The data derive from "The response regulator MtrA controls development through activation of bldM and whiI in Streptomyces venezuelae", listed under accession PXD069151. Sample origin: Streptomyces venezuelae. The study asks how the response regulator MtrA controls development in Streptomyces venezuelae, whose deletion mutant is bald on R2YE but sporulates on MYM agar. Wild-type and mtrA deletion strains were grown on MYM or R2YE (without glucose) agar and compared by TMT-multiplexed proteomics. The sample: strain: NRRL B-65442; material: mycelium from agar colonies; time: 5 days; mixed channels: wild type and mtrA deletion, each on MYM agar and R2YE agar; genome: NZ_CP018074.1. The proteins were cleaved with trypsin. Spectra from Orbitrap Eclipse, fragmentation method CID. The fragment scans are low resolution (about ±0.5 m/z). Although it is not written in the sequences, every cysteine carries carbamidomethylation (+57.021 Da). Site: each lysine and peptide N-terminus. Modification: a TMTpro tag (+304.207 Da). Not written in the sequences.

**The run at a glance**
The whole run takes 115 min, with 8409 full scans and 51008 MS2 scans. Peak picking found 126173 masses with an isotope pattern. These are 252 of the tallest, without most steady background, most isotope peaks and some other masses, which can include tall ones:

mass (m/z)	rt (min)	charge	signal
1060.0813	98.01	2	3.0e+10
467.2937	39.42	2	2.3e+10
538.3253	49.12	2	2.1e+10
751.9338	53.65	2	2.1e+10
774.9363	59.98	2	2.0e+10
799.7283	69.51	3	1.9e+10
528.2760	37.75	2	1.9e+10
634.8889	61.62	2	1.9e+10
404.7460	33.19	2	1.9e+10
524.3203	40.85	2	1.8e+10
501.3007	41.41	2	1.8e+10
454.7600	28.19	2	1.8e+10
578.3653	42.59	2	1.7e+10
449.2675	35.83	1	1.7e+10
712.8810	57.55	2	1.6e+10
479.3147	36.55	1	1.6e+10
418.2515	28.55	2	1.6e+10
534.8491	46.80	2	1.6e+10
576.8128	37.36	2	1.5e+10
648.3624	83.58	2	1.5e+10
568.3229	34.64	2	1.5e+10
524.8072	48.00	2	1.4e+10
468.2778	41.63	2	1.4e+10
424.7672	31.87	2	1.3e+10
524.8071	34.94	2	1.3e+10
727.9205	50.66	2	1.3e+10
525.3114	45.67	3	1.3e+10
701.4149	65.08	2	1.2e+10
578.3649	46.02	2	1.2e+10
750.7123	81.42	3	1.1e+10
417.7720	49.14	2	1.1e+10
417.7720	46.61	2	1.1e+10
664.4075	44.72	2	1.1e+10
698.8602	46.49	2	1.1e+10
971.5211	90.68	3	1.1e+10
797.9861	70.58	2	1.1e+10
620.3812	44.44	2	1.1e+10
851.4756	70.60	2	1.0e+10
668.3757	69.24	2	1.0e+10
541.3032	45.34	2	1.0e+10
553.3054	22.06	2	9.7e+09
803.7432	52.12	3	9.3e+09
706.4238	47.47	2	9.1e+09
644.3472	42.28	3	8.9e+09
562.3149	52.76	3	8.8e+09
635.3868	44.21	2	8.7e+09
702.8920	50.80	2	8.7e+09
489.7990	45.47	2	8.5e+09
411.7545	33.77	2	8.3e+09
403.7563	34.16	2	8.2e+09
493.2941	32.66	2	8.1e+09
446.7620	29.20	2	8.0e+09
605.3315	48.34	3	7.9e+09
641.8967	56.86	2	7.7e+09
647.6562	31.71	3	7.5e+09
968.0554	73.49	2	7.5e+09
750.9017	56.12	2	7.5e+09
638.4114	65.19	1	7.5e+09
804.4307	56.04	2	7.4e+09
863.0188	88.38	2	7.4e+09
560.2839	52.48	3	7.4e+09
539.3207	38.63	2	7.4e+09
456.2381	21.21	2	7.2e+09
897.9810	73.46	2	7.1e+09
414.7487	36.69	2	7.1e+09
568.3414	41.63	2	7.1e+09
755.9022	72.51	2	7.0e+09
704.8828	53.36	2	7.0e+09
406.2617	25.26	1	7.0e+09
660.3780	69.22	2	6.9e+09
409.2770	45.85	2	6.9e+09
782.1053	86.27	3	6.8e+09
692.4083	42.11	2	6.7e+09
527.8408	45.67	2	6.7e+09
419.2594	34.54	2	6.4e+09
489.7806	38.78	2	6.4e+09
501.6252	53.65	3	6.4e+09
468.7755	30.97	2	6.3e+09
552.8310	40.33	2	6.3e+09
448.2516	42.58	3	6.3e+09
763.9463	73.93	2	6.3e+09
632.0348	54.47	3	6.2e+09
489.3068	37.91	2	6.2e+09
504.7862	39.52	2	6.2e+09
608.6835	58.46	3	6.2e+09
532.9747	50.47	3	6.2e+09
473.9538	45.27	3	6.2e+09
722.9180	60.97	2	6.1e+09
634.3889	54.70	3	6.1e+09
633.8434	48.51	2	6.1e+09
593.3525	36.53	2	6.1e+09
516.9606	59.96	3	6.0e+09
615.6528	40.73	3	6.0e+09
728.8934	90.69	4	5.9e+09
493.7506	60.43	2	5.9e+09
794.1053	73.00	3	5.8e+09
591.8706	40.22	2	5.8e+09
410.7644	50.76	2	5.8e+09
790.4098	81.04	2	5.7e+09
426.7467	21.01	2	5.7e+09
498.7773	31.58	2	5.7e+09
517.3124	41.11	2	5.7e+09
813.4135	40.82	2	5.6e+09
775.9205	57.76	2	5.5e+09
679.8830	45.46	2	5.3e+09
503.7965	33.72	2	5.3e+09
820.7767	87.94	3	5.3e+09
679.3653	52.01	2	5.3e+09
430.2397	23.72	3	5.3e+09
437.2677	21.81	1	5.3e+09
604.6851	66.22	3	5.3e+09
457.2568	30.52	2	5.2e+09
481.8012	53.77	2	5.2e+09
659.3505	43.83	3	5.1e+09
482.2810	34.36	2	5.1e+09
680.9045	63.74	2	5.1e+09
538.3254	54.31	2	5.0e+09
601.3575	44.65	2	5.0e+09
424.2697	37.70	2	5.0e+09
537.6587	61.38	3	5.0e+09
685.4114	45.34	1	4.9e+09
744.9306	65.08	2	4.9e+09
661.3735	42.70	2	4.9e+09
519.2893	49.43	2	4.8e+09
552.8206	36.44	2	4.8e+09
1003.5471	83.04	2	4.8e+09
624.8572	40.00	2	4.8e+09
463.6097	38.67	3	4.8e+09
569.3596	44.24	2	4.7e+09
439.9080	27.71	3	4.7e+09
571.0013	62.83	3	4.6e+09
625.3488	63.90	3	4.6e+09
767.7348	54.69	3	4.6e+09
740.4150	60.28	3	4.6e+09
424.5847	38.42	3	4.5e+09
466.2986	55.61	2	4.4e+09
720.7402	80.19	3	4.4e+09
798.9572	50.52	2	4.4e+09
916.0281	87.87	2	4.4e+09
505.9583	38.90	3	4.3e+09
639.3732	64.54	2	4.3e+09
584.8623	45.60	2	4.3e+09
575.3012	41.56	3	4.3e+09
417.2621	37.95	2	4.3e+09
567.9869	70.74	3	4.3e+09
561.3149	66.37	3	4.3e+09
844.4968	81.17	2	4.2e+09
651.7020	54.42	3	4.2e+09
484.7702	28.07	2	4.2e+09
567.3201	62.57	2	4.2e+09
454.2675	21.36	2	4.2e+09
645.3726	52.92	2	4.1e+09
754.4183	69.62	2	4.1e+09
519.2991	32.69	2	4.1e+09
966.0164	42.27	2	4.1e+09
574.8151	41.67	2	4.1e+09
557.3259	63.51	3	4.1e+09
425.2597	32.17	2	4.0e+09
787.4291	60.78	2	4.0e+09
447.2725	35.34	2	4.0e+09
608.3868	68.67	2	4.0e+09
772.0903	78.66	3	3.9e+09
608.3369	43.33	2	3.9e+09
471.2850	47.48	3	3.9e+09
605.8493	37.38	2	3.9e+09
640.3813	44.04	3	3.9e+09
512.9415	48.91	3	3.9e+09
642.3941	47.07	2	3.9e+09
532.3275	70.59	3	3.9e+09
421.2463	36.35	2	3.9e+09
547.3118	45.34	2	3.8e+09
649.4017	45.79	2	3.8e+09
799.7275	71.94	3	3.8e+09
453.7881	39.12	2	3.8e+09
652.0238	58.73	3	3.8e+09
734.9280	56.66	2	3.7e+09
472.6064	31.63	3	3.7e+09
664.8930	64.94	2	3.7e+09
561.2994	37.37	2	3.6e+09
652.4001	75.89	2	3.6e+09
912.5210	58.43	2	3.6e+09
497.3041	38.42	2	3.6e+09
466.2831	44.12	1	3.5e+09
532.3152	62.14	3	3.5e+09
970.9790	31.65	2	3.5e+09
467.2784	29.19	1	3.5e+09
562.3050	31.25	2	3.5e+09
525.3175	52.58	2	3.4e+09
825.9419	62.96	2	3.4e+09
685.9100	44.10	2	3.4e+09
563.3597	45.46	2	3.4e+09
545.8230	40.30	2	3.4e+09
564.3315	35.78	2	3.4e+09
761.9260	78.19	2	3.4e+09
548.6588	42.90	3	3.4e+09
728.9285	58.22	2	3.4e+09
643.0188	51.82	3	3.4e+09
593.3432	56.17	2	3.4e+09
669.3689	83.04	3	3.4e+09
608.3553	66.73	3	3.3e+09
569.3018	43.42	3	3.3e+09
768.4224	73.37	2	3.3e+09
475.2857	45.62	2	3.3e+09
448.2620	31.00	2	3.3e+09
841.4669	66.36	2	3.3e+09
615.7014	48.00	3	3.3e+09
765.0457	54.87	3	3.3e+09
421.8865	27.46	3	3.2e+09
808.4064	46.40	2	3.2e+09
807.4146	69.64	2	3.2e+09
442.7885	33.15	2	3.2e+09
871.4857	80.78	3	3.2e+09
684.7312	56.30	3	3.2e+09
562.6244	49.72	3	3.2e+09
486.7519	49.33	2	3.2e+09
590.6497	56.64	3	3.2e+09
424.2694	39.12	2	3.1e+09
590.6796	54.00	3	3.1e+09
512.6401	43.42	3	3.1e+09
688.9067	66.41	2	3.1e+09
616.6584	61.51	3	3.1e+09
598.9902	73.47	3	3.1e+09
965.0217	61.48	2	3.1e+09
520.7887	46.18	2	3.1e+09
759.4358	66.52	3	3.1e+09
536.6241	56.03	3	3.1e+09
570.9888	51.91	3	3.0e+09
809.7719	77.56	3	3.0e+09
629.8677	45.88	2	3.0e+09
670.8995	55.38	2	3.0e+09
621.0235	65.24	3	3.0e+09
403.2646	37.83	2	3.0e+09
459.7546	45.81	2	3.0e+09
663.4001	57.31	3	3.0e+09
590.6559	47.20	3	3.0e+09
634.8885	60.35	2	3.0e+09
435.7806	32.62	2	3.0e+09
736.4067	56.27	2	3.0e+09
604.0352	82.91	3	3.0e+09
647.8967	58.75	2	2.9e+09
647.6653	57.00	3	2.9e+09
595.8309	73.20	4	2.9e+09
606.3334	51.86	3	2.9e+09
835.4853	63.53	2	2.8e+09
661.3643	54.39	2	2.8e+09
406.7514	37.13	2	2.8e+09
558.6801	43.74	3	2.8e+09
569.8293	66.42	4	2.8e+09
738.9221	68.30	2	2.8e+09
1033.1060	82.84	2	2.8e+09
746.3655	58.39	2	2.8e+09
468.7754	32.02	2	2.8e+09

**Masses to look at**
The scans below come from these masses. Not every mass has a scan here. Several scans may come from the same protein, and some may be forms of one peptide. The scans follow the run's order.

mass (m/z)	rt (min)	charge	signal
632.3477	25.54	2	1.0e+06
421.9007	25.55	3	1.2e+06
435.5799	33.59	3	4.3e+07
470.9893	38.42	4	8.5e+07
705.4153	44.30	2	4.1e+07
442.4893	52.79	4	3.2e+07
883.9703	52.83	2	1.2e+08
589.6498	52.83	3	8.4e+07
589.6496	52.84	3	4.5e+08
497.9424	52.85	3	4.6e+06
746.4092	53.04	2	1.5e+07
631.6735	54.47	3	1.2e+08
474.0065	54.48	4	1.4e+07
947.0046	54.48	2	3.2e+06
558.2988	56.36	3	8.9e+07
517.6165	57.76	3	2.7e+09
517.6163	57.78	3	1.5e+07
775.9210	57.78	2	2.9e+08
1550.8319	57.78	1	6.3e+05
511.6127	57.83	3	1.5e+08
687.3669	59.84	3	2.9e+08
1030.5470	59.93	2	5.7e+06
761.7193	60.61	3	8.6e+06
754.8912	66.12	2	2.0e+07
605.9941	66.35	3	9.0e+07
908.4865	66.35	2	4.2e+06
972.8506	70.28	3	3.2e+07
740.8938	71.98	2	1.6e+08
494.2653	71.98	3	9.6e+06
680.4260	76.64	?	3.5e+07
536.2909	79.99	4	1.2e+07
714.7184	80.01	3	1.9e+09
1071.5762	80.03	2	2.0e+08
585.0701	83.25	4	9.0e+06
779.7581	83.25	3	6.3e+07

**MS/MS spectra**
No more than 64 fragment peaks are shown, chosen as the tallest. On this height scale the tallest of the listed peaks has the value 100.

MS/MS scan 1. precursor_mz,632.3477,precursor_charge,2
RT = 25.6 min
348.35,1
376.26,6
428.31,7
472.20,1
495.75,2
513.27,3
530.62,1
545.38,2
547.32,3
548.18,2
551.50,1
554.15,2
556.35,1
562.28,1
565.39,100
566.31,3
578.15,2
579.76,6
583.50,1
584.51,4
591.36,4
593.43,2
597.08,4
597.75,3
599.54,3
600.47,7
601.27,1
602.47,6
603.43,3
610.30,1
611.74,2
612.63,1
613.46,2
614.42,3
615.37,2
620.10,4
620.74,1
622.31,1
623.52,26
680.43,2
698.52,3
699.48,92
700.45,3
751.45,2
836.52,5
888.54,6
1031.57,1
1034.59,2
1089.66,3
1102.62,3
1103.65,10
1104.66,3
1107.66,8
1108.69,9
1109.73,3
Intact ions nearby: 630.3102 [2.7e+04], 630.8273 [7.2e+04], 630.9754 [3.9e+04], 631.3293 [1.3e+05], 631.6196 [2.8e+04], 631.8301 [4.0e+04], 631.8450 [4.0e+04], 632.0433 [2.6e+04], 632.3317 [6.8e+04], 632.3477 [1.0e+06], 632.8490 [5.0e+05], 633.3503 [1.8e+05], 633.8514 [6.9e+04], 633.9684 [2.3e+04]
Explained peaks: 565.39 y5, 699.48 b4, 623.52 precursor-H2O 2+, 428.31 y4, 888.54 y8, 836.52 b5, 584.51 b3, 513.27 b2, 1089.66 b8, 700.45 b4 13C
Likeliest peptide: AHADHPGVR
ID confidence: 99%
Protein: Peptidase M16 (DEJ46_10075, A0A5P2AT20)

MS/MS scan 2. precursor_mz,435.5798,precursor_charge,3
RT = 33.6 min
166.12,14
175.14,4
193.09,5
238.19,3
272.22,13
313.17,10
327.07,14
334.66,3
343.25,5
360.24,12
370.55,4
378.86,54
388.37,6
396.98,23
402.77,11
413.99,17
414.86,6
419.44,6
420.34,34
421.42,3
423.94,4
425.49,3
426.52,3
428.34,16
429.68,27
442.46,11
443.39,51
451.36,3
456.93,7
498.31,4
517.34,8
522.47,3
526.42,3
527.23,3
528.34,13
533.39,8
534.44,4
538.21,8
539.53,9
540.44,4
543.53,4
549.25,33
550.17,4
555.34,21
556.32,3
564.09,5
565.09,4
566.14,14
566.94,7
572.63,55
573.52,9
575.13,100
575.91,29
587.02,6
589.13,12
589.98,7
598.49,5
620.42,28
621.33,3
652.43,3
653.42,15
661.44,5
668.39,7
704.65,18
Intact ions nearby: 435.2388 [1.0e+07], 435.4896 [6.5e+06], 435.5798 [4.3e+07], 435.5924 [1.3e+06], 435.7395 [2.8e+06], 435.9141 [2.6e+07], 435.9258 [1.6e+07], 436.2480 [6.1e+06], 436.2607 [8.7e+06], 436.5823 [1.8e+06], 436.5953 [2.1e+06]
Explained peaks: 378.86 y7 2+, 443.39 y8 2+, 420.34 b1, 549.25 b2, 620.42 b3, 429.68 precursor-H2O 3+, 555.34 y5-NH3, 428.34 y3, 566.14 b8 2+, 272.22 y2, 517.34 b7 2+, 343.25 y6 2+, 175.14 y1, 550.17 b2 13C, 621.33 b3 13C, 556.32 y5-NH3 13C, 421.42 b1 13C
Likeliest peptide: DEALGSRPR
ID confidence: 90%
Protein: Helicase (DEJ46_24755, A0A5P2B0N1)

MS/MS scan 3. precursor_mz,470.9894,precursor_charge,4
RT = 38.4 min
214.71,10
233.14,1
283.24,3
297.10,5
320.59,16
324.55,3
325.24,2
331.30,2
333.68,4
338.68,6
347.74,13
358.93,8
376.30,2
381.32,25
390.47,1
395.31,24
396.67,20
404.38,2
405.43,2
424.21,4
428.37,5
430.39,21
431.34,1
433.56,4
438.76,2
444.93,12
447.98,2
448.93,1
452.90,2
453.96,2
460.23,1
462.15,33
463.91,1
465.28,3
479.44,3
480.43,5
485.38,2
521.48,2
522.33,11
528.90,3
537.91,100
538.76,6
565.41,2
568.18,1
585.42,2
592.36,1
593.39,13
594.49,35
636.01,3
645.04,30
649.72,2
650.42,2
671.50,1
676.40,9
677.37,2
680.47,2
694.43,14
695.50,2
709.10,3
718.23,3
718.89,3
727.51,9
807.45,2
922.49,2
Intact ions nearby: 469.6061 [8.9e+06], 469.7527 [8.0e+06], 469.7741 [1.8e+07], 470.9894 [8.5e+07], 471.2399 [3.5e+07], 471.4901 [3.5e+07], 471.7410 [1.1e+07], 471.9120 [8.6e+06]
Explained peaks: 537.91 y10 2+, 594.49 y11 2+, 462.15 b6 2+, 645.04 y12 2+, 430.39 y12 3+, 396.67 y11 3+, 320.59 y9 3+, 694.43 b4, 347.74 b4 2+, 593.39 b3, 444.93 y8 2+, 522.33 b2, 214.71 y4 2+, 676.40 b4-H2O, 727.51 b11 2+, 358.93 y10 3+, 428.37 y4, 480.43 y9 2+, 465.28 b1, 709.10 y14 2+, 283.24 y5 2+, 695.50 b4 13C, 807.45 b5, 677.37 b4-H2O 13C
Likeliest peptide: CGATLDAHADHPGVR
ID confidence: 99%
Protein: Peptidase M16 (DEJ46_10075, A0A5P2AT20)

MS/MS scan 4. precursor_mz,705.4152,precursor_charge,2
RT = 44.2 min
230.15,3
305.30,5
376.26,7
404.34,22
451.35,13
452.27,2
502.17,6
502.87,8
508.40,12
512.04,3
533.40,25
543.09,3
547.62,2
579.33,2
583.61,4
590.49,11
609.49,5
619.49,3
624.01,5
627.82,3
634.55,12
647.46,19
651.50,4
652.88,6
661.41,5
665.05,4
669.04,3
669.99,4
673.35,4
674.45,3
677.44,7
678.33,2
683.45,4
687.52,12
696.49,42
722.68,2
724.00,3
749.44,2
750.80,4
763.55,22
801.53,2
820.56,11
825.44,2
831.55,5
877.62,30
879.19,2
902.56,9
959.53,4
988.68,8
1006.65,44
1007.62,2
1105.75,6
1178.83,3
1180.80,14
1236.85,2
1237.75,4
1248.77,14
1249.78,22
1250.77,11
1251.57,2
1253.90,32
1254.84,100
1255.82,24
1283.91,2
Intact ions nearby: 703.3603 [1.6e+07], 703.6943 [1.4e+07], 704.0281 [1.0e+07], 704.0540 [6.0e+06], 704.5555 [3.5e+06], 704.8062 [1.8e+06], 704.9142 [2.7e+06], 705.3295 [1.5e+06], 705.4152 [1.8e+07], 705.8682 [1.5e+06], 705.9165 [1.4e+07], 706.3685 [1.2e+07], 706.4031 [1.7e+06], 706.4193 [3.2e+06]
Explained peaks: 1006.65 y8, 696.49 precursor-H2O 2+, 877.62 y7, 533.40 b2, 763.55 y5, 404.34 b1, 647.46 b4, 451.35 y1, 508.40 y2, 590.49 b3, 820.56 y6, 902.56 b7, 988.68 y8-H2O, 609.49 y3, 959.53 b8, 619.49 a4, 1007.62 y8 13C, 452.27 y1 13C, 801.53 b6
Likeliest peptide: VEGGPGTGK
ID confidence: 99%
Protein: Helicase (DEJ46_24755, A0A5P2B0N1)

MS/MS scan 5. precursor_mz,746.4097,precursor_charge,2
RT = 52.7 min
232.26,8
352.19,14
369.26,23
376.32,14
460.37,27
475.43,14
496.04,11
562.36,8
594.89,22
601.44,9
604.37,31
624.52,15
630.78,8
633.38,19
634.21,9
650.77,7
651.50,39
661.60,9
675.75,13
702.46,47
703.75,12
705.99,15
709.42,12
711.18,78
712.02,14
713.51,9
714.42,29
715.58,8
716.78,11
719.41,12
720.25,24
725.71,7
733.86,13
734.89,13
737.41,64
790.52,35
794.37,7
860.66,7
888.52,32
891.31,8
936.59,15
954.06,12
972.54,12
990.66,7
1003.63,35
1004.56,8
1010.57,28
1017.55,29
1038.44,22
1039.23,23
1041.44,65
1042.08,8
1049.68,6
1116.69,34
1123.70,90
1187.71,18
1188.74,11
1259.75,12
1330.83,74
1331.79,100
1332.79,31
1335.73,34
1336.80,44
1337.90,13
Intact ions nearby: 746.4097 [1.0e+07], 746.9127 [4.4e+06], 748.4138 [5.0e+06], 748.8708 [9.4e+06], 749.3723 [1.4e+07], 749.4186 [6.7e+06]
Explained peaks: 1123.70 b8, 737.41 precursor-H2O 2+, 702.46 y6, 790.52 b5, 1116.69 y10, 888.52 y8, 604.37 b3, 1017.55 y9, 1010.57 b7, 369.26 y3, 633.38 a4, 376.32 b1, 352.19 y3-NH3 or y6 2+, 475.43 b2
Likeliest peptide: AVEGEGYIPPR
ID confidence: 99%
Protein: ABC transporter substrate-binding protein (DEJ46_10695, A0A5P2B245)

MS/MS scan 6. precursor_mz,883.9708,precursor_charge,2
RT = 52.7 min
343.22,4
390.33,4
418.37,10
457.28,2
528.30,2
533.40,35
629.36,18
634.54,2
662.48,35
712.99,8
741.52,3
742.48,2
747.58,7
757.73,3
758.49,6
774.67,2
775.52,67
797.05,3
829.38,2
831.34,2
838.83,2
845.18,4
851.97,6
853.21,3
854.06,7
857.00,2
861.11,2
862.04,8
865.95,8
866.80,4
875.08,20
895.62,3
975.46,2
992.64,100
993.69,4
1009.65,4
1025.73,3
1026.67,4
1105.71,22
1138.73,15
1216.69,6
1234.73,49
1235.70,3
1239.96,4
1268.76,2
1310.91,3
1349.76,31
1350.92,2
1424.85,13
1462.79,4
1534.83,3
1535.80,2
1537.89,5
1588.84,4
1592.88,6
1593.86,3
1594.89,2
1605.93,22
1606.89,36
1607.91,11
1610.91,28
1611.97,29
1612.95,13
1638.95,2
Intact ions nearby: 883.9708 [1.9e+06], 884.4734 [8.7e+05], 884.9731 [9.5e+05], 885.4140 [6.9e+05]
Explained peaks: 992.64 y9, 775.52 b4, 1234.73 y11, 533.40 b2, 662.48 b3, 1349.76 y12, 1105.71 y10, 875.08 precursor-H2O 2+, 629.36 y6, 1138.73 b7, 1424.85 b10, 418.37 b1, 712.99 b10 2+, 747.58 a4, 758.49 y7, 1216.69 y11-H2O, 1592.88 b12, 1009.65 b6, 390.33 a1, 343.22 y3, 993.69 y9 13C, 797.05 b12 2+, 1310.91 b9, 1235.70 y11 13C, 895.62 y8, 741.52 y7-NH3, 1593.86 b12 13C, 634.54 a3, 528.30 y5, 1350.92 y12 13C, 457.28 y4
Likeliest peptide: LDEIPHETANPAR
ID confidence: 99%
Protein: Peptidase M16 (DEJ46_10075, A0A5P2AT20)

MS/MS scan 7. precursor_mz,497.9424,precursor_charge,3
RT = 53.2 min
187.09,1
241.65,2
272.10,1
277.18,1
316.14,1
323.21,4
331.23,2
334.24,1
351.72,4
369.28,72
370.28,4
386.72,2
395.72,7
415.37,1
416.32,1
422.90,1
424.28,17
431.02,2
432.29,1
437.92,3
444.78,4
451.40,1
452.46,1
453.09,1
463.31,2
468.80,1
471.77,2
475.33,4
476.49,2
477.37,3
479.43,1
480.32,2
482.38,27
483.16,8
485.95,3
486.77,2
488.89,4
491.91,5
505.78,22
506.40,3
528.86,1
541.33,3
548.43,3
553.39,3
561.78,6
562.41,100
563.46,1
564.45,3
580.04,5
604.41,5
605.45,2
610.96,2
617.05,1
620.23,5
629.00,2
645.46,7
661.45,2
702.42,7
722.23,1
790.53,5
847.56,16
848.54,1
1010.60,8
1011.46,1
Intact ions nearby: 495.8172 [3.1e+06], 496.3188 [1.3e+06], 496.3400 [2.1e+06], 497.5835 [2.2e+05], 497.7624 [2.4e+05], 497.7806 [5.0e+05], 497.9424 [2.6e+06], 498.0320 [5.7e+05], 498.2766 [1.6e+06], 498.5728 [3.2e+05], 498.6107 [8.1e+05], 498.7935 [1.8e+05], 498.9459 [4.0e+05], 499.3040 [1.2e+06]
Same neutral mass as scan 5, at another charge. The peaks in common include scan 5's b2, b3, b5, b7, y3 and y6.
Explained peaks: 562.41 b8 2+, 369.28 y3, 482.38 y4, 505.78 b7 2+, 424.28 b6 2+, 847.56 b6, 1010.60 b7, 645.46 y5, 702.42 y6, 395.72 b5 2+, 790.53 b5, 604.41 b3, 323.21 y5 2+, 351.72 y6 2+, 475.33 b2, 444.78 y8 2+, 370.28 y3 13C, 553.39 b8-H2O 2+, 605.45 b3 13C, 1011.46 b7 13C, 848.54 b6 13C
Likeliest peptide: AVEGEGYIPPR
ID confidence: 99%
Protein: ABC transporter substrate-binding protein (DEJ46_10695, A0A5P2B245)

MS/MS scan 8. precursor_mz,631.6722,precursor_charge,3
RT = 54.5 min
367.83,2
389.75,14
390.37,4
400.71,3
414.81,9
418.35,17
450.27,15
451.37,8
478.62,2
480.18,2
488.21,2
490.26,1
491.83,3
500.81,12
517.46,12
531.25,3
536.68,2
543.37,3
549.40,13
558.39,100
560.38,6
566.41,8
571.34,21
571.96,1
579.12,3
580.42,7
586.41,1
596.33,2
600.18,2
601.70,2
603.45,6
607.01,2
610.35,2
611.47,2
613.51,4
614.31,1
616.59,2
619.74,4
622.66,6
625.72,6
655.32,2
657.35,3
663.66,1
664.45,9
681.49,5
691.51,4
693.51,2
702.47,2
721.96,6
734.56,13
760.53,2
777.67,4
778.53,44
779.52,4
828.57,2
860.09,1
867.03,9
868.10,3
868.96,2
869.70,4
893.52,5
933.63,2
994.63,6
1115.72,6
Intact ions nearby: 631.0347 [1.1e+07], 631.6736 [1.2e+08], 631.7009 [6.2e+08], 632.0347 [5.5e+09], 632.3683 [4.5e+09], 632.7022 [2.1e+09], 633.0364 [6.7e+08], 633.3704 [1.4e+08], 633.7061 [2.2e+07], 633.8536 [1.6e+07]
Explained peaks: 558.39 b7 2+, 778.53 y4, 418.35 b1, 450.27 b5 2+, 389.75 y4 2+, 549.40 y2-NH3 or b7-H2O 2+, 500.81 b6 2+, 414.81 b4 2+, 664.45 b9 2+ or y3-NH3, 566.41 y2, 721.96 b10 2+, 1115.72 b7, 994.63 y6, 681.49 y3, 893.52 y5, 779.52 y4 13C, 390.37 a1, 691.51 b3, 828.57 b4, 607.01 b8 2+
Likeliest peptide: ILCHATDPN[Deamidated]DK
ID confidence: 98%
Protein: ABC transporter substrate-binding protein (DEJ46_10695, A0A5P2B245)

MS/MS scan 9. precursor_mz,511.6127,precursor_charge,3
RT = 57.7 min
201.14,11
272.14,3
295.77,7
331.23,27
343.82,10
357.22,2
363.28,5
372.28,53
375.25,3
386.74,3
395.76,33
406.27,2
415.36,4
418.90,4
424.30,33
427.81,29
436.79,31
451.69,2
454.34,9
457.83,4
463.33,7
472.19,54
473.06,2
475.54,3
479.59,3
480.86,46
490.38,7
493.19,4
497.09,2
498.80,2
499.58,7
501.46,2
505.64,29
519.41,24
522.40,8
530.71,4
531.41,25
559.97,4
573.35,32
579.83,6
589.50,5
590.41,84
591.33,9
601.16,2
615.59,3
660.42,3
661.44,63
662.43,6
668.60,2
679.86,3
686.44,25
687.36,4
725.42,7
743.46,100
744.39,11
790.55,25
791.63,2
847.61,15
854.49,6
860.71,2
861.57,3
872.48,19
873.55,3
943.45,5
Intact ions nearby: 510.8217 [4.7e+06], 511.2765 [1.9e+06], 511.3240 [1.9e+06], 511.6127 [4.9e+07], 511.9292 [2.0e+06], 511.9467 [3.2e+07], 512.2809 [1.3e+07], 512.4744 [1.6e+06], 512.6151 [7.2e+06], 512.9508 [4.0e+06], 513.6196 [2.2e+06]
Explained peaks: -
Likeliest peptide: none found

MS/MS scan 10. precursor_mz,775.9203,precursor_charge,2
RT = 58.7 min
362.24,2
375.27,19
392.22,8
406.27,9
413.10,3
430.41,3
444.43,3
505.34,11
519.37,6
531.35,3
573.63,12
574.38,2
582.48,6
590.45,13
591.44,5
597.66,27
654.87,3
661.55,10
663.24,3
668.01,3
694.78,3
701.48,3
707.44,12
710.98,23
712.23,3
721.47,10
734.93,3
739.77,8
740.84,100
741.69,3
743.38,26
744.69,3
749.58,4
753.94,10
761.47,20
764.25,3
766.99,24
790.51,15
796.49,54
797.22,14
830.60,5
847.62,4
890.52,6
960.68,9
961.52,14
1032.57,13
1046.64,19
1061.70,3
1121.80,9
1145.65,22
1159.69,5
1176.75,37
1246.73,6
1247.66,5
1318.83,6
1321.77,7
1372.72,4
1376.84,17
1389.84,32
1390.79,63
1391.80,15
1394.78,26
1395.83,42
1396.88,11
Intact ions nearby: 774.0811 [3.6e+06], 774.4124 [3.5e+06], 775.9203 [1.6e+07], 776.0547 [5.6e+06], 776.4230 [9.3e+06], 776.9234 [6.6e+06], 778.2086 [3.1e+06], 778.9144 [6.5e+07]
Explained peaks: 1176.75 b9, 743.38 y7-H2O, 766.99 precursor-H2O 2+, 1145.65 y11, 761.47 y7, 375.27 y3, 1376.84 b11, 790.51 b5, 961.52 y9, 1032.57 y10, 590.45 b3, 573.63 y11 2+, 661.55 b4, 406.27 b1, 960.68 b7, 519.37 b2, 890.52 y8, 1159.69 b9-NH3, 847.62 b6, 1061.70 b8, 574.38 y5-NH3
Likeliest peptide: TLAAEGLTDAER
ID confidence: 99%
Protein: a variant or close relative of Peptidase M16 (DEJ46_10075, A0A5P2AT20)

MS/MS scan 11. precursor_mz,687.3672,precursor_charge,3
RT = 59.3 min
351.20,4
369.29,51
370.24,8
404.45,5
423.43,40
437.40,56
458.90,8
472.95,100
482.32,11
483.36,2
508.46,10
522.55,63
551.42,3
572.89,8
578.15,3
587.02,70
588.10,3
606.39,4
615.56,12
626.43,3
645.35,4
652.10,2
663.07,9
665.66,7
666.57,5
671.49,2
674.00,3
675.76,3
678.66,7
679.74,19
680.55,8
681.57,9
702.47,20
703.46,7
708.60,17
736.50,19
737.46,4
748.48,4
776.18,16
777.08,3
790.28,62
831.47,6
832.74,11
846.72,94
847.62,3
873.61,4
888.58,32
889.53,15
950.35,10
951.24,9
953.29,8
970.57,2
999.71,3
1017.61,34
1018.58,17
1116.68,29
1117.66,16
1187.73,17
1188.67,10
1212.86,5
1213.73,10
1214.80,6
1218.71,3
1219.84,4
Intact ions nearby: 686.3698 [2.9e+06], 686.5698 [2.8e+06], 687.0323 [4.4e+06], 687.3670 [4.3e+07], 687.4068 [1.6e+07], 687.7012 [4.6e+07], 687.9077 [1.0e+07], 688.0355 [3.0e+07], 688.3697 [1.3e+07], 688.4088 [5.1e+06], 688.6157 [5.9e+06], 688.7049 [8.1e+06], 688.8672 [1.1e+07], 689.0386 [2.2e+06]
Against scan 7, this peptide measures about 568.27 Da heavier. Shared peaks include scan 7's y3, y4, y5 and y6. Shifted by that mass, divided by the ion's charge: scan 7's b6 2+ to 708.60 (b11 2+ here), b7 2+ to 790.28 (b12 2+ here), b8 2+ to 846.72 (b13 2+ here).
Explained peaks: 472.95 b6 2+, 846.72 b13 2+, 587.02 b8 2+, 522.55 b7 2+, 790.28 b12 2+, 437.40 b5 2+, 369.29 y3, 1017.61 y9, 888.58 y8, 1116.68 y10, 702.47 y6, 736.50 b4, 1187.73 y11, 1018.58 y9 13C, 708.60 b11 2+, 1117.66 y10 13C, 889.53 y8 13C, 615.56 b9 2+, 482.32 y4, 1188.67 y11 13C, 663.07 y12 2+, 681.57 precursor-H2O 3+, 370.24 y3 13C, 703.46 y6 13C, 831.47 y7, 404.45 b1, 645.35 y5, 873.61 b5, 737.46 b4 13C, 606.39 b9-H2O 2+, 551.42 b2, 483.36 y4 13C
Likeliest peptide: VFQGHAVEGEGYIPPR
ID confidence: 99%
Protein: ABC transporter substrate-binding protein (DEJ46_10695, A0A5P2B245)

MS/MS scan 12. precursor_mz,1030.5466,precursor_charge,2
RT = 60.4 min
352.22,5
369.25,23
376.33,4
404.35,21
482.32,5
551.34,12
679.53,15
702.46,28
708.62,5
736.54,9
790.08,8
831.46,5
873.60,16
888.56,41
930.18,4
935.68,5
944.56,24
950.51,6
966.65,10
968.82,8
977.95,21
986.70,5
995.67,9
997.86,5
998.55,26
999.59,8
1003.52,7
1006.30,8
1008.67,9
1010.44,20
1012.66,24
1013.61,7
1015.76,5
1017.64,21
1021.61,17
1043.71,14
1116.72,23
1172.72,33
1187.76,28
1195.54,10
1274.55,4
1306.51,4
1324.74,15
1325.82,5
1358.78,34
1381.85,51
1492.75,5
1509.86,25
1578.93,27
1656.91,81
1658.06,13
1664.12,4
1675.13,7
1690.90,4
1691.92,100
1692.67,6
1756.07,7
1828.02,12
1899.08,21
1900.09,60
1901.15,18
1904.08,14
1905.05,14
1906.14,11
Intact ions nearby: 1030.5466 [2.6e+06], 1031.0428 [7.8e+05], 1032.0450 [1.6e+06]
Same neutral mass as scan 11, at another charge. Shared peaks include scan 11's y3, y4, y6, y7, y8, y9, y10 and y11.
Explained peaks: 1691.92 b13, 1656.91 y15, 1381.85 y13, 888.56 y8, 1358.78 b10, 1172.72 b8, 1187.76 y11, 702.46 y6, 1578.93 b12, 1509.86 y14, 944.56 b6, 1116.72 y10, 369.25 y3, 404.35 b1, 1017.64 y9, 1021.61 precursor-H2O 2+, 873.60 b5, 1324.74 y12, 679.53 b3, 1043.71 b7, 1658.06 y15 13C, 551.34 b2, 736.54 b4, 790.08 b12 2+, 1015.76 a7, 482.32 y4, 1492.75 y14-NH3, 831.46 y7, 1325.82 y12 13C, 352.22 y3-NH3, 376.33 a1
Likeliest peptide: VFQGHAVEGEGYIPPR
ID confidence: 99%
Protein: ABC transporter substrate-binding protein (DEJ46_10695, A0A5P2B245)

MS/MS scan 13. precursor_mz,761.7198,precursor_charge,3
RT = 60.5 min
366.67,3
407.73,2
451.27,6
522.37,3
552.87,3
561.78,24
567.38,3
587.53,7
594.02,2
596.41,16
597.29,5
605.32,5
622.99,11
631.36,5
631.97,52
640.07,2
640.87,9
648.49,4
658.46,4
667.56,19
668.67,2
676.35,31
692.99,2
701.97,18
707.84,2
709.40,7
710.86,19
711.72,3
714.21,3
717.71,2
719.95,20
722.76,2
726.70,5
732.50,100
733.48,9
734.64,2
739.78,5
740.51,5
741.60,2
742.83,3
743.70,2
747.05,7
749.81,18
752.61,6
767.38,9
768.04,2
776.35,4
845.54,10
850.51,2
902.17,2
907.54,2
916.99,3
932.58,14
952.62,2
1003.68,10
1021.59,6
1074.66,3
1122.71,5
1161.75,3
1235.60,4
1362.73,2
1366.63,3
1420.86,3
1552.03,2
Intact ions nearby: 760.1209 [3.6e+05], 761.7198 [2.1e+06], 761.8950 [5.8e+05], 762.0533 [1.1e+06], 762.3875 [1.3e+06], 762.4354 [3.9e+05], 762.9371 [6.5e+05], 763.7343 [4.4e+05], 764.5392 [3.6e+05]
Explained peaks: 732.50 y6, 631.97 y12 2+, 676.35 b11 2+, 561.78 b8 2+, 719.95 b12 2+, 710.86 b12-H2O 2+, 667.56 b11-H2O 2+, 596.41 b9-H2O 2+, 932.58 y8, 622.99 y12-H2O 2+, 845.54 y7, 1003.68 y9, 733.48 y6 13C, 640.87 b10 2+, 451.27 y3, 1021.59 b7, 605.32 b9 2+, 1122.71 b8, 648.49 b3, 916.99 b16 2+, 1074.66 y10, 1161.75 y11, 522.37 y4, 1420.86 b12-H2O, 850.51 b5, 907.54 b6
Likeliest peptide: DVETTGNTSAASIPLAM[Oxidation]ER
ID confidence: 99%
Protein: Beta-ketoacyl-[acyl-carrier-protein] synthase III (fabH, A0A5P2AW75)

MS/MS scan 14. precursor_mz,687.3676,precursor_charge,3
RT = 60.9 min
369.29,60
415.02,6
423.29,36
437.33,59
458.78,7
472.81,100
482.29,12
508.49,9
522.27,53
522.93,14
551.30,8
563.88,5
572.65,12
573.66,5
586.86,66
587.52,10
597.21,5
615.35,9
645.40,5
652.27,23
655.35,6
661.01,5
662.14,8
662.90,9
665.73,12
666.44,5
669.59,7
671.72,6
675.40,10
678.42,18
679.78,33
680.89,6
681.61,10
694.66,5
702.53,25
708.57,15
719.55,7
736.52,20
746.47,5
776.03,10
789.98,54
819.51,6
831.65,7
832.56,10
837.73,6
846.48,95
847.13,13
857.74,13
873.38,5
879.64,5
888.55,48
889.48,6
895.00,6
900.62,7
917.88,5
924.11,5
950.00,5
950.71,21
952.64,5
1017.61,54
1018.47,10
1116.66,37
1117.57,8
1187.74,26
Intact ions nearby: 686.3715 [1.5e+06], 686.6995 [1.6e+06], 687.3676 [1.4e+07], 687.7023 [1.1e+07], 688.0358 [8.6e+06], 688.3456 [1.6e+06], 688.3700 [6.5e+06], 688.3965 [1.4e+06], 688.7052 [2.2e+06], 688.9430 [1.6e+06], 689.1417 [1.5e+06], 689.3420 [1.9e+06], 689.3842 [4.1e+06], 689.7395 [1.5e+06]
The same precursor as scan 11, but 2 min later. Shared peaks include scan 11's y5, y6, y7, y8, y9, y10, y11 and y12 2+.
Explained peaks: 472.81 b6 2+, 846.48 b13 2+, 586.86 b8 2+, 369.29 y3, 437.33 b5 2+, 789.98 b12 2+, 1017.61 y9, 522.27 b7 2+, 888.55 y8, 1116.66 y10, 679.78 b10 2+, 1187.74 y11, 702.53 y6, 736.52 b4, 708.57 b11 2+, 482.29 y4, 1018.47 y9 13C, 681.61 precursor-H2O 3+, 662.90 y12 2+, 615.35 b9 2+, 1117.57 y10 13C, 551.30 b2, 831.65 y7, 719.55 b4-NH3, 889.48 y8 13C, 895.00 b14 2+, 645.40 y5, 746.47 y14-H2O 2+
Likeliest peptide: VFQGHAVEGEGYIPPR
ID confidence: 99%
Protein: ABC transporter substrate-binding protein (DEJ46_10695, A0A5P2B245)

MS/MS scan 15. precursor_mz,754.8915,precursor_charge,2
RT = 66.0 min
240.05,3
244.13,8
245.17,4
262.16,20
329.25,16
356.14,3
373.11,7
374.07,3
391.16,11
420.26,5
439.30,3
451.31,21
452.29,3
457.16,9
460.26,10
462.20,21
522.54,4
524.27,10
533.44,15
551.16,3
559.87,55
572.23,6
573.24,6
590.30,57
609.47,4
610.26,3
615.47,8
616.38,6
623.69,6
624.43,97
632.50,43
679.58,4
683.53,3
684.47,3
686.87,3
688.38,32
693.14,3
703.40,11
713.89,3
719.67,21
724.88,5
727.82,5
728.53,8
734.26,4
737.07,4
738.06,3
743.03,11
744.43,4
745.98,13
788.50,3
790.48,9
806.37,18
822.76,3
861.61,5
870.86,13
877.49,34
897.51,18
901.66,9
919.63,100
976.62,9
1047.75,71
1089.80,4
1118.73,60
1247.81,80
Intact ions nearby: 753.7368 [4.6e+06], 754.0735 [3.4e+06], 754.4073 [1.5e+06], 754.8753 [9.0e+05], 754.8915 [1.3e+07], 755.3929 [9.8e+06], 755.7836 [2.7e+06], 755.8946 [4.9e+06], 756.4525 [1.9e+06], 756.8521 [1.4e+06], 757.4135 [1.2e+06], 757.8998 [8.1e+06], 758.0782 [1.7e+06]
Explained peaks: 919.63 b6, 1247.81 b9, 1047.75 b7, 1118.73 b8, 590.30 y5, 632.50 b3, 877.49 y8, 719.67 b4, 462.20 y4, 262.16 y2, 533.44 b2, 745.98 precursor-H2O 2+, 391.16 y3, 703.40 y6, 901.66 b6-H2O, 976.62 y9, 790.48 y7, 615.47 b3-NH3, 244.13 y2-H2O, 572.23 y5-H2O, 420.26 b1, 788.50 b5-H2O
Likeliest peptide: DIVSSIQAEQD
ID confidence: 99%
Protein: Helicase (DEJ46_24755, A0A5P2B0N1)

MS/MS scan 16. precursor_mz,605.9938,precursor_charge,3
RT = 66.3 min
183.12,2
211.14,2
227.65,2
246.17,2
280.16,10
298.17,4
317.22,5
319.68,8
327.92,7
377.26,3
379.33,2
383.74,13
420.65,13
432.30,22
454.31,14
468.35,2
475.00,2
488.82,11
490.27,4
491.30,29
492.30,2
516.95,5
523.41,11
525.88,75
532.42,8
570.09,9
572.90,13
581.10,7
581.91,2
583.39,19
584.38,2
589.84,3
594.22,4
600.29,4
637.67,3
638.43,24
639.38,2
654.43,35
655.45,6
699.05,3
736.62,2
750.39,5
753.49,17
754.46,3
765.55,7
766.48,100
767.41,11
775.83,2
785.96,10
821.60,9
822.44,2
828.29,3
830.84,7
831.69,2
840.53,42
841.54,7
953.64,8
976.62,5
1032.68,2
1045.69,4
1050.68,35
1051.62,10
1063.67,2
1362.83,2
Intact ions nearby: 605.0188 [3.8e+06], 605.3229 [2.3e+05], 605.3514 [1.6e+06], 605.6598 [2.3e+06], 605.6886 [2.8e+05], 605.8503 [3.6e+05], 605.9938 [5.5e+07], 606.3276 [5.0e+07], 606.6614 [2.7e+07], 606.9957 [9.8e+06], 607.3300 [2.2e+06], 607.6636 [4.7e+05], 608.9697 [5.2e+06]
Explained peaks: 766.48 b4, 525.88 y10 2+, 840.53 y8, 1050.68 y10, 654.43 y6, 491.30 b2, 638.43 b3, 432.30 b5 2+, 583.39 y5, 753.49 y7, 454.31 y4, 420.65 y8 2+, 572.90 b8-H2O 2+, 383.74 b4 2+, 767.41 b4 13C, 523.41 b7-H2O 2+, 488.82 b6 2+, 785.96 b12 2+, 1051.62 y10 13C, 821.60 b13 2+, 532.42 b7 2+, 953.64 y9, 581.10 y11-H2O 2+, 327.92 y6 2+, 841.54 y8 13C, 655.45 y6 13C, 516.95 y10-H2O 2+, 750.39 b11 2+, 317.22 y3, 976.62 b6, 1045.69 b7-H2O, 600.29 precursor-H2O 3+, 377.26 y7 2+, 589.84 y11 2+, 699.05 y13 2+, 754.46 y7 13C, 584.38 y5 13C, 1063.67 b7, 492.30 b2 13C, 639.38 b3 13C, 1362.83 b10
Likeliest peptide: DAFQPLSVAEHAAR
ID confidence: 99%
Protein: AraC family transcriptional regulator (DEJ47_09140, A0A5P2BE23)

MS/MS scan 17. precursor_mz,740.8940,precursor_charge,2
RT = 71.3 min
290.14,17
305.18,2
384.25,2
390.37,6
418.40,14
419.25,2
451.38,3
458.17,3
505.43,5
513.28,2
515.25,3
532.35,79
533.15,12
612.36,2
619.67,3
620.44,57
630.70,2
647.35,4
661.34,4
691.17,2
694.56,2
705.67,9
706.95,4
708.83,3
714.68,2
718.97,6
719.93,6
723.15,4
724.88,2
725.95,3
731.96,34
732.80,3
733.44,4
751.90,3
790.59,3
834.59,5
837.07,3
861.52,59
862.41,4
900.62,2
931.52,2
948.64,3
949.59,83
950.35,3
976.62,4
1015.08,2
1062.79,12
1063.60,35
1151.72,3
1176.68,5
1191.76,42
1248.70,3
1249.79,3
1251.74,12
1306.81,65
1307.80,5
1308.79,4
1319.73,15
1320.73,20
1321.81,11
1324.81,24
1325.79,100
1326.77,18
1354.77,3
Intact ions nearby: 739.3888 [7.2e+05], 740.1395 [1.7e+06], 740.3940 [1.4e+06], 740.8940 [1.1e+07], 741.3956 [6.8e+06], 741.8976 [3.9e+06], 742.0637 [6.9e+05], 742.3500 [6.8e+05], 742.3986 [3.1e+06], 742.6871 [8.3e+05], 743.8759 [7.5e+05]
Explained peaks: 949.59 b6, 532.35 y4, 1306.81 b9, 861.52 y7, 620.44 b3, 1191.76 b8, 1063.60 y9, 731.96 precursor-H2O 2+, 290.14 y2, 418.40 b1, 533.15 y4 13C, 1062.79 b7, 705.67 a4, 390.37 a1, 505.43 b2, 834.59 b5, 1307.80 b9 13C, 976.62 y8, 647.35 y5, 862.41 y7 13C, 733.44 b4, 515.25 y4-NH3, 931.52 b6-H2O, 419.25 y3
Likeliest peptide: LSDLTDLEDR
ID confidence: 99%
Protein: Beta-ketoacyl-[acyl-carrier-protein] synthase III (fabH, A0A5P2AW75)

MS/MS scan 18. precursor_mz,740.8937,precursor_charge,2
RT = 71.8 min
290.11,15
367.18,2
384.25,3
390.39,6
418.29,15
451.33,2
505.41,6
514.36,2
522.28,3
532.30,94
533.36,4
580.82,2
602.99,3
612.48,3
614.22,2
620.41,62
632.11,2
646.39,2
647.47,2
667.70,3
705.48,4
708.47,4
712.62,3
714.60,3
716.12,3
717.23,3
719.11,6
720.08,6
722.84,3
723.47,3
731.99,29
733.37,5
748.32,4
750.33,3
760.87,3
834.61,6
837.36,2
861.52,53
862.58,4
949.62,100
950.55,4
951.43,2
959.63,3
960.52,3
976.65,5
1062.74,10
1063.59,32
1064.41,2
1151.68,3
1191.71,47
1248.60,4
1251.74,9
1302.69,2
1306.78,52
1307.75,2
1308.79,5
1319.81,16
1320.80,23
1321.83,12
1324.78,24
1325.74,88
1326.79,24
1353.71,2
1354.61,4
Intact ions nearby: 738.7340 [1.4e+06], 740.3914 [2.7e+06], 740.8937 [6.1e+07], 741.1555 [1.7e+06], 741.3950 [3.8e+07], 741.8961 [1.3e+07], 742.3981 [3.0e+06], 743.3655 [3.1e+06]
Same precursor as scan 17. Recurring here: that scan's b8, b9, y2, y4, y5, y7, y8 and y9.
Explained peaks: 949.62 b6, 532.30 y4, 620.41 b3, 861.52 y7, 1306.78 b9, 1191.71 b8, 1063.59 y9, 731.99 precursor-H2O 2+, 290.11 y2, 418.29 b1, 1062.74 b7, 390.39 a1, 834.61 b5, 505.41 b2, 976.65 y8, 705.48 a4, 862.58 y7 13C, 950.55 b6 13C, 533.36 y4 13C, 1307.75 b9 13C, 1064.41 y9 13C, 647.47 y5, 514.36 y4-H2O
Likeliest peptide: LSDLTDLEDR
ID confidence: 99%
Protein: Beta-ketoacyl-[acyl-carrier-protein] synthase III (fabH, A0A5P2AW75)

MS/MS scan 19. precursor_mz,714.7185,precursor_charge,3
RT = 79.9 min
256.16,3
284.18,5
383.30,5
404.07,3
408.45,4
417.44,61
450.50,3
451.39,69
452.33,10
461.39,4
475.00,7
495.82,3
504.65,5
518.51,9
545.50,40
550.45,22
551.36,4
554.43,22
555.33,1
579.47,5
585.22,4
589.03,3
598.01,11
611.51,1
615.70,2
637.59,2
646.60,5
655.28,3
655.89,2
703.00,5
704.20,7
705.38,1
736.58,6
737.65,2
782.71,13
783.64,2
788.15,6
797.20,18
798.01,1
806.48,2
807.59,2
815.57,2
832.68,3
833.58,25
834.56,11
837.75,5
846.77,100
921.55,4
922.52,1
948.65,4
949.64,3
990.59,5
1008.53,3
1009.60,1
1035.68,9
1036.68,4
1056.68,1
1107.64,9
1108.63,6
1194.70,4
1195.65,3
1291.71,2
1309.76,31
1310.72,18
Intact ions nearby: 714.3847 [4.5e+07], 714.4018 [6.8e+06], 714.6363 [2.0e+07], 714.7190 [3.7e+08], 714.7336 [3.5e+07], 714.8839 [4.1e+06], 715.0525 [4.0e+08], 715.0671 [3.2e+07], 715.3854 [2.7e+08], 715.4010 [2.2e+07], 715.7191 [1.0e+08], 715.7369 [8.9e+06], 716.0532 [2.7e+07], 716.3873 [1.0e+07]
Explained peaks: 846.77 b12 2+, 451.39 y1, 417.44 y4 2+, 545.50 b7-H2O 2+, 1309.76 b9, 833.58 y4, 554.43 b7 2+, 550.45 y2, 1310.72 b9 13C, 797.20 b11 2+ or y11-NH3 2+, 598.01 b8 2+, 834.56 y4 13C, 452.33 y1 13C, 1107.64 b7, 518.51 y6 2+, 1035.68 y6, 475.00 y5 2+, 736.58 y3, 1108.63 b7 13C, 990.59 b6-H2O, 551.36 y2 13C, 1036.68 y6 13C, 1194.70 b8, 948.65 y5, 921.55 b5, 495.82 b6-H2O 2+, 589.03 b8-H2O 2+, 1195.65 b8 13C, 1008.53 b6, 806.48 b4, 737.65 y3 13C, 922.52 b5 13C, 1009.60 b6 13C
Likeliest peptide: VECLDSVSDPWVK
ID confidence: 99%
Protein: ABC transporter substrate-binding protein (DEJ46_10695, A0A5P2B245)

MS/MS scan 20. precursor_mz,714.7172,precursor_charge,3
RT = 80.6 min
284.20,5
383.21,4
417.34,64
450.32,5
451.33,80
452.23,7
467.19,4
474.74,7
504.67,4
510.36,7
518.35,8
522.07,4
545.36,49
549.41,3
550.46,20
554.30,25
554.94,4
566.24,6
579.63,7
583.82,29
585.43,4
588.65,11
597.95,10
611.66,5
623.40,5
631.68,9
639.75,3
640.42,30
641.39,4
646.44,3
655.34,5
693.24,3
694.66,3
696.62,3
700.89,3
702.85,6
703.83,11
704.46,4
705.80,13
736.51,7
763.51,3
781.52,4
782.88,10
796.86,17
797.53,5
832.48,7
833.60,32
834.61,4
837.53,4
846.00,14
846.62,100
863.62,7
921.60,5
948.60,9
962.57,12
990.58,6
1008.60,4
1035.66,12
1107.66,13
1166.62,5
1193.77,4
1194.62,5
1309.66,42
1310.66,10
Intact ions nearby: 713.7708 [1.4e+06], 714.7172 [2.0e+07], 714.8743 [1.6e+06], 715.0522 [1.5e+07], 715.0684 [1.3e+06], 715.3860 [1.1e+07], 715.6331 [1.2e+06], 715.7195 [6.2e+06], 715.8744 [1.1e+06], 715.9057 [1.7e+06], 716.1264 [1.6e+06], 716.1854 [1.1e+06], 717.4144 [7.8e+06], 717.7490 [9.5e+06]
The same precursor as scan 19. Shared peaks include scan 19's y1, y2, y3, y4, y4 2+, y5, y6 and y6 2+.
Explained peaks: 846.62 b12 2+, 451.33 y1, 417.34 y4 2+, 545.36 b7-H2O 2+, 1309.66 b9, 833.60 y4, 554.30 b7 2+, 550.46 y2, 1107.66 b7, 1035.66 y6, 703.83 b10 2+, 1310.66 b9 13C, 597.95 b8 2+, 948.60 y5, 518.35 y6 2+, 736.51 y3, 452.23 y1 13C, 990.58 b6-H2O, 1194.62 b8, 921.60 b5, 655.34 b9 2+, 1008.60 b6, 834.61 y4 13C, 837.53 b12-H2O 2+, 646.44 b9-H2O 2+
Likeliest peptide: VECLDSVSDPWVK
ID confidence: 99%
Protein: ABC transporter substrate-binding protein (DEJ46_10695, A0A5P2B245)

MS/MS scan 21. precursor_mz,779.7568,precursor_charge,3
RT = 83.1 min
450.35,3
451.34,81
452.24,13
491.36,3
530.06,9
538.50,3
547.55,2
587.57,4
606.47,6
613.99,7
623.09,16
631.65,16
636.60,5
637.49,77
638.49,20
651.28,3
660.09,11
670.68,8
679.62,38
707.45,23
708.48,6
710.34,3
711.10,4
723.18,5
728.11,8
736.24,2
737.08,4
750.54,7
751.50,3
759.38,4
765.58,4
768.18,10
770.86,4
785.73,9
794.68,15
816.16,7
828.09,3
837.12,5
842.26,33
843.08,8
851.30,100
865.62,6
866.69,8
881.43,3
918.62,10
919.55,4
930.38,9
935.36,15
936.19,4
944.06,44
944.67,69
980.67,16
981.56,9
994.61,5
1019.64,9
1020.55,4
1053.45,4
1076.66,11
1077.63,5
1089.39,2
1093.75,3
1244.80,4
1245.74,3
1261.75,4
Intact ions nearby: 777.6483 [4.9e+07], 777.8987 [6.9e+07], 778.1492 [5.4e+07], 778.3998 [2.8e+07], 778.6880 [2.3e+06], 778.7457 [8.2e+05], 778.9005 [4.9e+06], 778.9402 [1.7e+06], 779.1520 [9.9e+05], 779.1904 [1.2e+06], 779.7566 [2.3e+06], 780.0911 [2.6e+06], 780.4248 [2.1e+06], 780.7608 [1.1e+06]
Explained peaks: 851.30 b14 2+, 451.34 y1, 637.49 y2, 944.06 b15 2+, 679.62 b11 2+, 842.26 b14-H2O 2+, 707.45 b4, 638.49 y2 13C, 980.67 y5, 623.09 b10 2+, 631.65 y8 2+, 794.68 b13 2+, 452.24 y1 13C, 1076.66 b8, 660.09 y9 2+, 918.62 b6, 530.06 b8-H2O 2+, 1019.64 b7, 981.56 y5 13C, 785.73 b13-H2O 2+, 670.68 b11-H2O 2+, 866.69 y13 2+, 750.54 y3, 816.16 y12 2+, 865.62 y4, 606.47 b3, 708.48 b4 13C, 1077.63 b8 13C, 737.08 b12 2+, 1261.75 y8, 1020.55 b7 13C, 919.55 b6 13C, 587.57 b9 2+, 1093.75 y6, 751.50 y3 13C, 491.36 b2
Likeliest peptide: SVDTPNTGPALDDLWK
ID confidence: 99%
Protein: Peptidase M16 (DEJ46_10075, A0A5P2AT20)

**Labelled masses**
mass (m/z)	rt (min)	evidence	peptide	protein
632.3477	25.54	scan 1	AHADHPGVR	Peptidase M16 (A0A5P2AT20)
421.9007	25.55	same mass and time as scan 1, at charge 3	AHADHPGVR	Peptidase M16 (A0A5P2AT20)
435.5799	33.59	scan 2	DEALGSRPR	Helicase (A0A5P2B0N1)
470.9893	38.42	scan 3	CGATLDAHADHPGVR	Peptidase M16 (A0A5P2AT20)
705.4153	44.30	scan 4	VEGGPGTGK	Helicase (A0A5P2B0N1)
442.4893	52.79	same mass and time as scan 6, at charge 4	LDEIPHETANPAR	Peptidase M16 (A0A5P2AT20)
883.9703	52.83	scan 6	LDEIPHETANPAR	Peptidase M16 (A0A5P2AT20)
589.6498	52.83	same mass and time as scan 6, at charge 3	LDEIPHETANPAR	Peptidase M16 (A0A5P2AT20)
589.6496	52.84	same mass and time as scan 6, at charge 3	LDEIPHETANPAR	Peptidase M16 (A0A5P2AT20)
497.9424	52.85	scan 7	AVEGEGYIPPR	ABC transporter substrate-binding protein (A0A5P2B245)
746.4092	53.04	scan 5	AVEGEGYIPPR	ABC transporter substrate-binding protein (A0A5P2B245)
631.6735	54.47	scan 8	ILCHATDPN[Deamidated]DK	ABC transporter substrate-binding protein (A0A5P2B245)
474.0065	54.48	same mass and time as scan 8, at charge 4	ILCHATDPN[Deamidated]DK	ABC transporter substrate-binding protein (A0A5P2B245)
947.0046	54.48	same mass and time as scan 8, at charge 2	ILCHATDPN[Deamidated]DK	ABC transporter substrate-binding protein (A0A5P2B245)
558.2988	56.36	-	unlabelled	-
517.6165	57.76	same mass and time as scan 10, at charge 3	TLAAEGLTDAER	a variant or close relative of Peptidase M16 (A0A5P2AT20)
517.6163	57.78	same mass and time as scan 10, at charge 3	TLAAEGLTDAER	a variant or close relative of Peptidase M16 (A0A5P2AT20)
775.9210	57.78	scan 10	TLAAEGLTDAER	a variant or close relative of Peptidase M16 (A0A5P2AT20)
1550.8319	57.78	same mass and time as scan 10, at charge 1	TLAAEGLTDAER	a variant or close relative of Peptidase M16 (A0A5P2AT20)
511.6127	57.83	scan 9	unlabelled	-
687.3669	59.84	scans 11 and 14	VFQGHAVEGEGYIPPR	ABC transporter substrate-binding protein (A0A5P2B245)
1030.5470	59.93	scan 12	VFQGHAVEGEGYIPPR	ABC transporter substrate-binding protein (A0A5P2B245)
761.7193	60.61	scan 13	DVETTGNTSAASIPLAM[Oxidation]ER	fabH
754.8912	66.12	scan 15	DIVSSIQAEQD	Helicase (A0A5P2B0N1)
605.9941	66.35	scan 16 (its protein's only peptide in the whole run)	DAFQPLSVAEHAAR	AraC family transcriptional regulator (A0A5P2BE23) (rests on one peptide)
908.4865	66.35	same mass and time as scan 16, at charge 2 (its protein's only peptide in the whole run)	DAFQPLSVAEHAAR	AraC family transcriptional regulator (A0A5P2BE23) (rests on one peptide)
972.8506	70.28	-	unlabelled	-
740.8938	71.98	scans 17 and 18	LSDLTDLEDR	fabH
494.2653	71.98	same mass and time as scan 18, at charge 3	LSDLTDLEDR	fabH
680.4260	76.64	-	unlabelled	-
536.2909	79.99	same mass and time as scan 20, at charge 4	VECLDSVSDPWVK	ABC transporter substrate-binding protein (A0A5P2B245)
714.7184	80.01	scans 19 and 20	VECLDSVSDPWVK	ABC transporter substrate-binding protein (A0A5P2B245)
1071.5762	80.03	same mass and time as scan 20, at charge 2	VECLDSVSDPWVK	ABC transporter substrate-binding protein (A0A5P2B245)
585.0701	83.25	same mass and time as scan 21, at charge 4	SVDTPNTGPALDDLWK	Peptidase M16 (A0A5P2AT20)
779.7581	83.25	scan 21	SVDTPNTGPALDDLWK	Peptidase M16 (A0A5P2AT20)

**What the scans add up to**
- Scans 1, 3, 6, 10 and 21: 5 peptides of Peptidase M16 (DEJ46_10075, A0A5P2AT20) or of its close relatives.
- Scans 2, 4 and 15: 3 peptides of Helicase (DEJ46_24755, A0A5P2B0N1). These scans cover residues 216-226, 239-247 and 608-616 of its 779 residues.
- Scans 5, 7, 8, 11, 12, 14, 19 and 20: 4 peptides of ABC transporter substrate-binding protein (DEJ46_10695, A0A5P2B245). These scans cover residues 348-363, 413-423 and 442-454 of its 626 residues.
- Scans 13, 17 and 18: 2 peptides of Beta-ketoacyl-[acyl-carrier-protein] synthase III (fabH, A0A5P2AW75). These scans cover residues 152-161 and 293-311 of its 343 residues.